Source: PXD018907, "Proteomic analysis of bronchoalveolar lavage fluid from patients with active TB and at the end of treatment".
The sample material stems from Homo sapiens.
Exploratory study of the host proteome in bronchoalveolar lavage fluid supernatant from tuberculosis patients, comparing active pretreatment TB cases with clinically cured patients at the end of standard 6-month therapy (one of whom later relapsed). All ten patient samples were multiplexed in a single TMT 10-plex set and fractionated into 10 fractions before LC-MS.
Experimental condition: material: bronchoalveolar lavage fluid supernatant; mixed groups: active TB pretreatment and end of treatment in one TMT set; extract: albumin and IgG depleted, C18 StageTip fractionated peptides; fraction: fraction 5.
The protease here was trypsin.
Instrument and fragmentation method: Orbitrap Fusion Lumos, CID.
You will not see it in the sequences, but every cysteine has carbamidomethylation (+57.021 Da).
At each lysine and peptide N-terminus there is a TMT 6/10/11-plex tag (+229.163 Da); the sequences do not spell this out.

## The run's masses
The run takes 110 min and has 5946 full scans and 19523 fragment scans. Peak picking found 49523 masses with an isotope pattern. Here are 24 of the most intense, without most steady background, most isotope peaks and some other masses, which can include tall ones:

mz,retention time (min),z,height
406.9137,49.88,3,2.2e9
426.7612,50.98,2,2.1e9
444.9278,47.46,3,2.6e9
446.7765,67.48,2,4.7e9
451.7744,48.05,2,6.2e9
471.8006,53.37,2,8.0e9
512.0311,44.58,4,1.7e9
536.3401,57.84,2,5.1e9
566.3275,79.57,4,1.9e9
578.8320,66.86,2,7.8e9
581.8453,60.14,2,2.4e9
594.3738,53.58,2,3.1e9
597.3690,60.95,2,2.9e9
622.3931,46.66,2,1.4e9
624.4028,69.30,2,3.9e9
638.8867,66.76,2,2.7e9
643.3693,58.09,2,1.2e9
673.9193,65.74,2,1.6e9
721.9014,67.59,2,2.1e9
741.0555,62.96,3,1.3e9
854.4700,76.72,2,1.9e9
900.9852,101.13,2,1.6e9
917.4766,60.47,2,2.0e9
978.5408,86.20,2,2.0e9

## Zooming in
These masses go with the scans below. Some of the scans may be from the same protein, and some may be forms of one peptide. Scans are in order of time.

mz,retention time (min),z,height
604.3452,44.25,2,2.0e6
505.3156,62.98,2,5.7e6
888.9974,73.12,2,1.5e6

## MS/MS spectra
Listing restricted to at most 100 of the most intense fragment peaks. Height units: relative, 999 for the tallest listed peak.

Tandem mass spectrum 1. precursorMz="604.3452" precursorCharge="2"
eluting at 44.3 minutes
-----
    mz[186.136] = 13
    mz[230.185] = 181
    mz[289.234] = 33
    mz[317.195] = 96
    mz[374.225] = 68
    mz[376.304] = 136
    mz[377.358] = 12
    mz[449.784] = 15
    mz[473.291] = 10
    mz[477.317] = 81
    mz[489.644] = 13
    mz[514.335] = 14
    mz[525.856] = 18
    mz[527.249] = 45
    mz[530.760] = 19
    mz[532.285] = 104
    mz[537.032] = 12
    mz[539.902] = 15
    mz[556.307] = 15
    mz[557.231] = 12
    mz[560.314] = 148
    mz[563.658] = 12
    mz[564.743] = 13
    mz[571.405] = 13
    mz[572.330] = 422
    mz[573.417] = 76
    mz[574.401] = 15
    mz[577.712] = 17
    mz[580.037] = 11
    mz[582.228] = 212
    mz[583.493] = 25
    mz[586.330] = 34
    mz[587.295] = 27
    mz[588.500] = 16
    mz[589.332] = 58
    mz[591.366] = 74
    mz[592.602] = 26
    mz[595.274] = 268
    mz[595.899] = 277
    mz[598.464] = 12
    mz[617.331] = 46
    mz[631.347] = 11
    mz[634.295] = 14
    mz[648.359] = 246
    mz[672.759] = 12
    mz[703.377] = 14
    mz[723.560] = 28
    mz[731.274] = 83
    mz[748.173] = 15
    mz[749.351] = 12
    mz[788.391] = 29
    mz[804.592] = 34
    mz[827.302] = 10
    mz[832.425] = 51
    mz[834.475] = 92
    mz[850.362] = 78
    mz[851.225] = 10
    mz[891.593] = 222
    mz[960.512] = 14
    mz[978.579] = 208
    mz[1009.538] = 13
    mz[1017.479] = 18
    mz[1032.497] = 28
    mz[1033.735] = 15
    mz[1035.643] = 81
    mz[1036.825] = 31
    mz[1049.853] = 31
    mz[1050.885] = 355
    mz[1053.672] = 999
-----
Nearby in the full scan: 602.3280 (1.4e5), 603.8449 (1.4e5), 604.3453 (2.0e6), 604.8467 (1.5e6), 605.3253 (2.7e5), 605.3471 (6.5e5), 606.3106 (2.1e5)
Ion assignments: 477.317 = y2; 591.366 = y3; 834.475 = y5; 317.195 = b1; 374.225 = b2; 560.314 = b3; 617.331 = b4; 832.425 = b6; 631.347 = y4-17; 589.332 = a4
Possible peptides:
- SGWGNTK - 90%

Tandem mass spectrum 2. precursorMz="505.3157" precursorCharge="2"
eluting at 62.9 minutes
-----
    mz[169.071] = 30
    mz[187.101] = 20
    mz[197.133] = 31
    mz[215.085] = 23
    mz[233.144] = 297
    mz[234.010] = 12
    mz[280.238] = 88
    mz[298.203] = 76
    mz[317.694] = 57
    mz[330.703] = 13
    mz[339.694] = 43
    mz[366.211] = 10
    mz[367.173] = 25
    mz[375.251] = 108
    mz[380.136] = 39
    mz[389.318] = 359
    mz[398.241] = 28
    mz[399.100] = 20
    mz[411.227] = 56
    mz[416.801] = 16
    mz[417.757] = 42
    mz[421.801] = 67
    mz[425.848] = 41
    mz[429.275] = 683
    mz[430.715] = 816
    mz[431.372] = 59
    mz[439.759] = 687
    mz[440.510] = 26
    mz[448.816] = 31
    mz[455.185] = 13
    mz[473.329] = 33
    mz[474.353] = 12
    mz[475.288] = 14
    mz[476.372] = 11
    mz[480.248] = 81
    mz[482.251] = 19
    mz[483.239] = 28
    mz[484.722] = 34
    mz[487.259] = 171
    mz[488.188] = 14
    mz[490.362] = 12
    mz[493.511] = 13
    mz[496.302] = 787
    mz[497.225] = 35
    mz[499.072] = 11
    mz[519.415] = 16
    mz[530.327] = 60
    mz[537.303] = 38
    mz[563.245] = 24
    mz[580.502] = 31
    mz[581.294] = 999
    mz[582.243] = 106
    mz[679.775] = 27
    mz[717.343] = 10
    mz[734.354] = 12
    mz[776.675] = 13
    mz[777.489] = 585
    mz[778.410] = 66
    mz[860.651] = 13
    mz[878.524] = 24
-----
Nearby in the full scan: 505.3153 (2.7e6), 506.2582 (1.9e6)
Ion assignments: 233.144 = y2; 429.275 = y4; 530.327 = y5; 777.489 = b5; 878.524 = b6; 439.759 = b6^2; 330.703 = b4-18^2; 496.302 = p-18^2; 197.133 = int(PV)
Possible peptides:
- HLTPVTL - 95%

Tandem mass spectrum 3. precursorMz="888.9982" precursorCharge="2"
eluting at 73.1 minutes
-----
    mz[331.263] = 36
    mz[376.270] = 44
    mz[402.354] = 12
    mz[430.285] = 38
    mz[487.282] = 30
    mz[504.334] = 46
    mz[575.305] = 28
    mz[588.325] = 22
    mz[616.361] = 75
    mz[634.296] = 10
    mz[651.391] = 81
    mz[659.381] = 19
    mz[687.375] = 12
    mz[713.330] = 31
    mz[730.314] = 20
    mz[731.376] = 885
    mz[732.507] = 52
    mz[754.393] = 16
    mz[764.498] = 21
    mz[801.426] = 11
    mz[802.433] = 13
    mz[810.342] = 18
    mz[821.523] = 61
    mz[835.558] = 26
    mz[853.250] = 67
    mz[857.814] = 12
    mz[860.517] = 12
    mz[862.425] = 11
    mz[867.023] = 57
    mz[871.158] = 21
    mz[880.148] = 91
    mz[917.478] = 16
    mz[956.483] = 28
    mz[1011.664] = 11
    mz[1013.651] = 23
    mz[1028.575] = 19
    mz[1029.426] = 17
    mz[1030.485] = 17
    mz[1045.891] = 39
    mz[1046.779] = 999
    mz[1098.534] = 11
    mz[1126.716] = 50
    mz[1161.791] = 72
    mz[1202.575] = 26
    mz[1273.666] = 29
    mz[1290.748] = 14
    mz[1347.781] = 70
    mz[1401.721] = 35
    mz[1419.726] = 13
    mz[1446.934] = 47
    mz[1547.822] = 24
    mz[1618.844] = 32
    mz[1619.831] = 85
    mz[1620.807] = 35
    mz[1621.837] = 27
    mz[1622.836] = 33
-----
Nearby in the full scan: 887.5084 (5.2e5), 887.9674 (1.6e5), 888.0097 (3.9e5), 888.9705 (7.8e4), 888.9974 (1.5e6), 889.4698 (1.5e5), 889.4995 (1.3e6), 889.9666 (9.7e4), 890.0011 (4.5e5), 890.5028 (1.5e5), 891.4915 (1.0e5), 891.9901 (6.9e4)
Ion assignments: 376.270 = y1; 504.334 = y2; 651.391 = y3; 764.498 = y4; 821.523 = y5; 430.285 = b2; 616.361 = b4; 731.376 = b5; 956.483 = b7; 1273.666 = b10; 1401.721 = b11
Possible peptides:
- TVGEDPQGLFQK - 99%

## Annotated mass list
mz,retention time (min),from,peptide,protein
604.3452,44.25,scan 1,SGWGNTK,"Trypsin (P00761) of Sus scrofa, a contaminant"
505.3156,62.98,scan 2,HLTPVTL,ALDH3A1 (or a close relative)
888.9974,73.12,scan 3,TVGEDPQGLFQK,ALOX15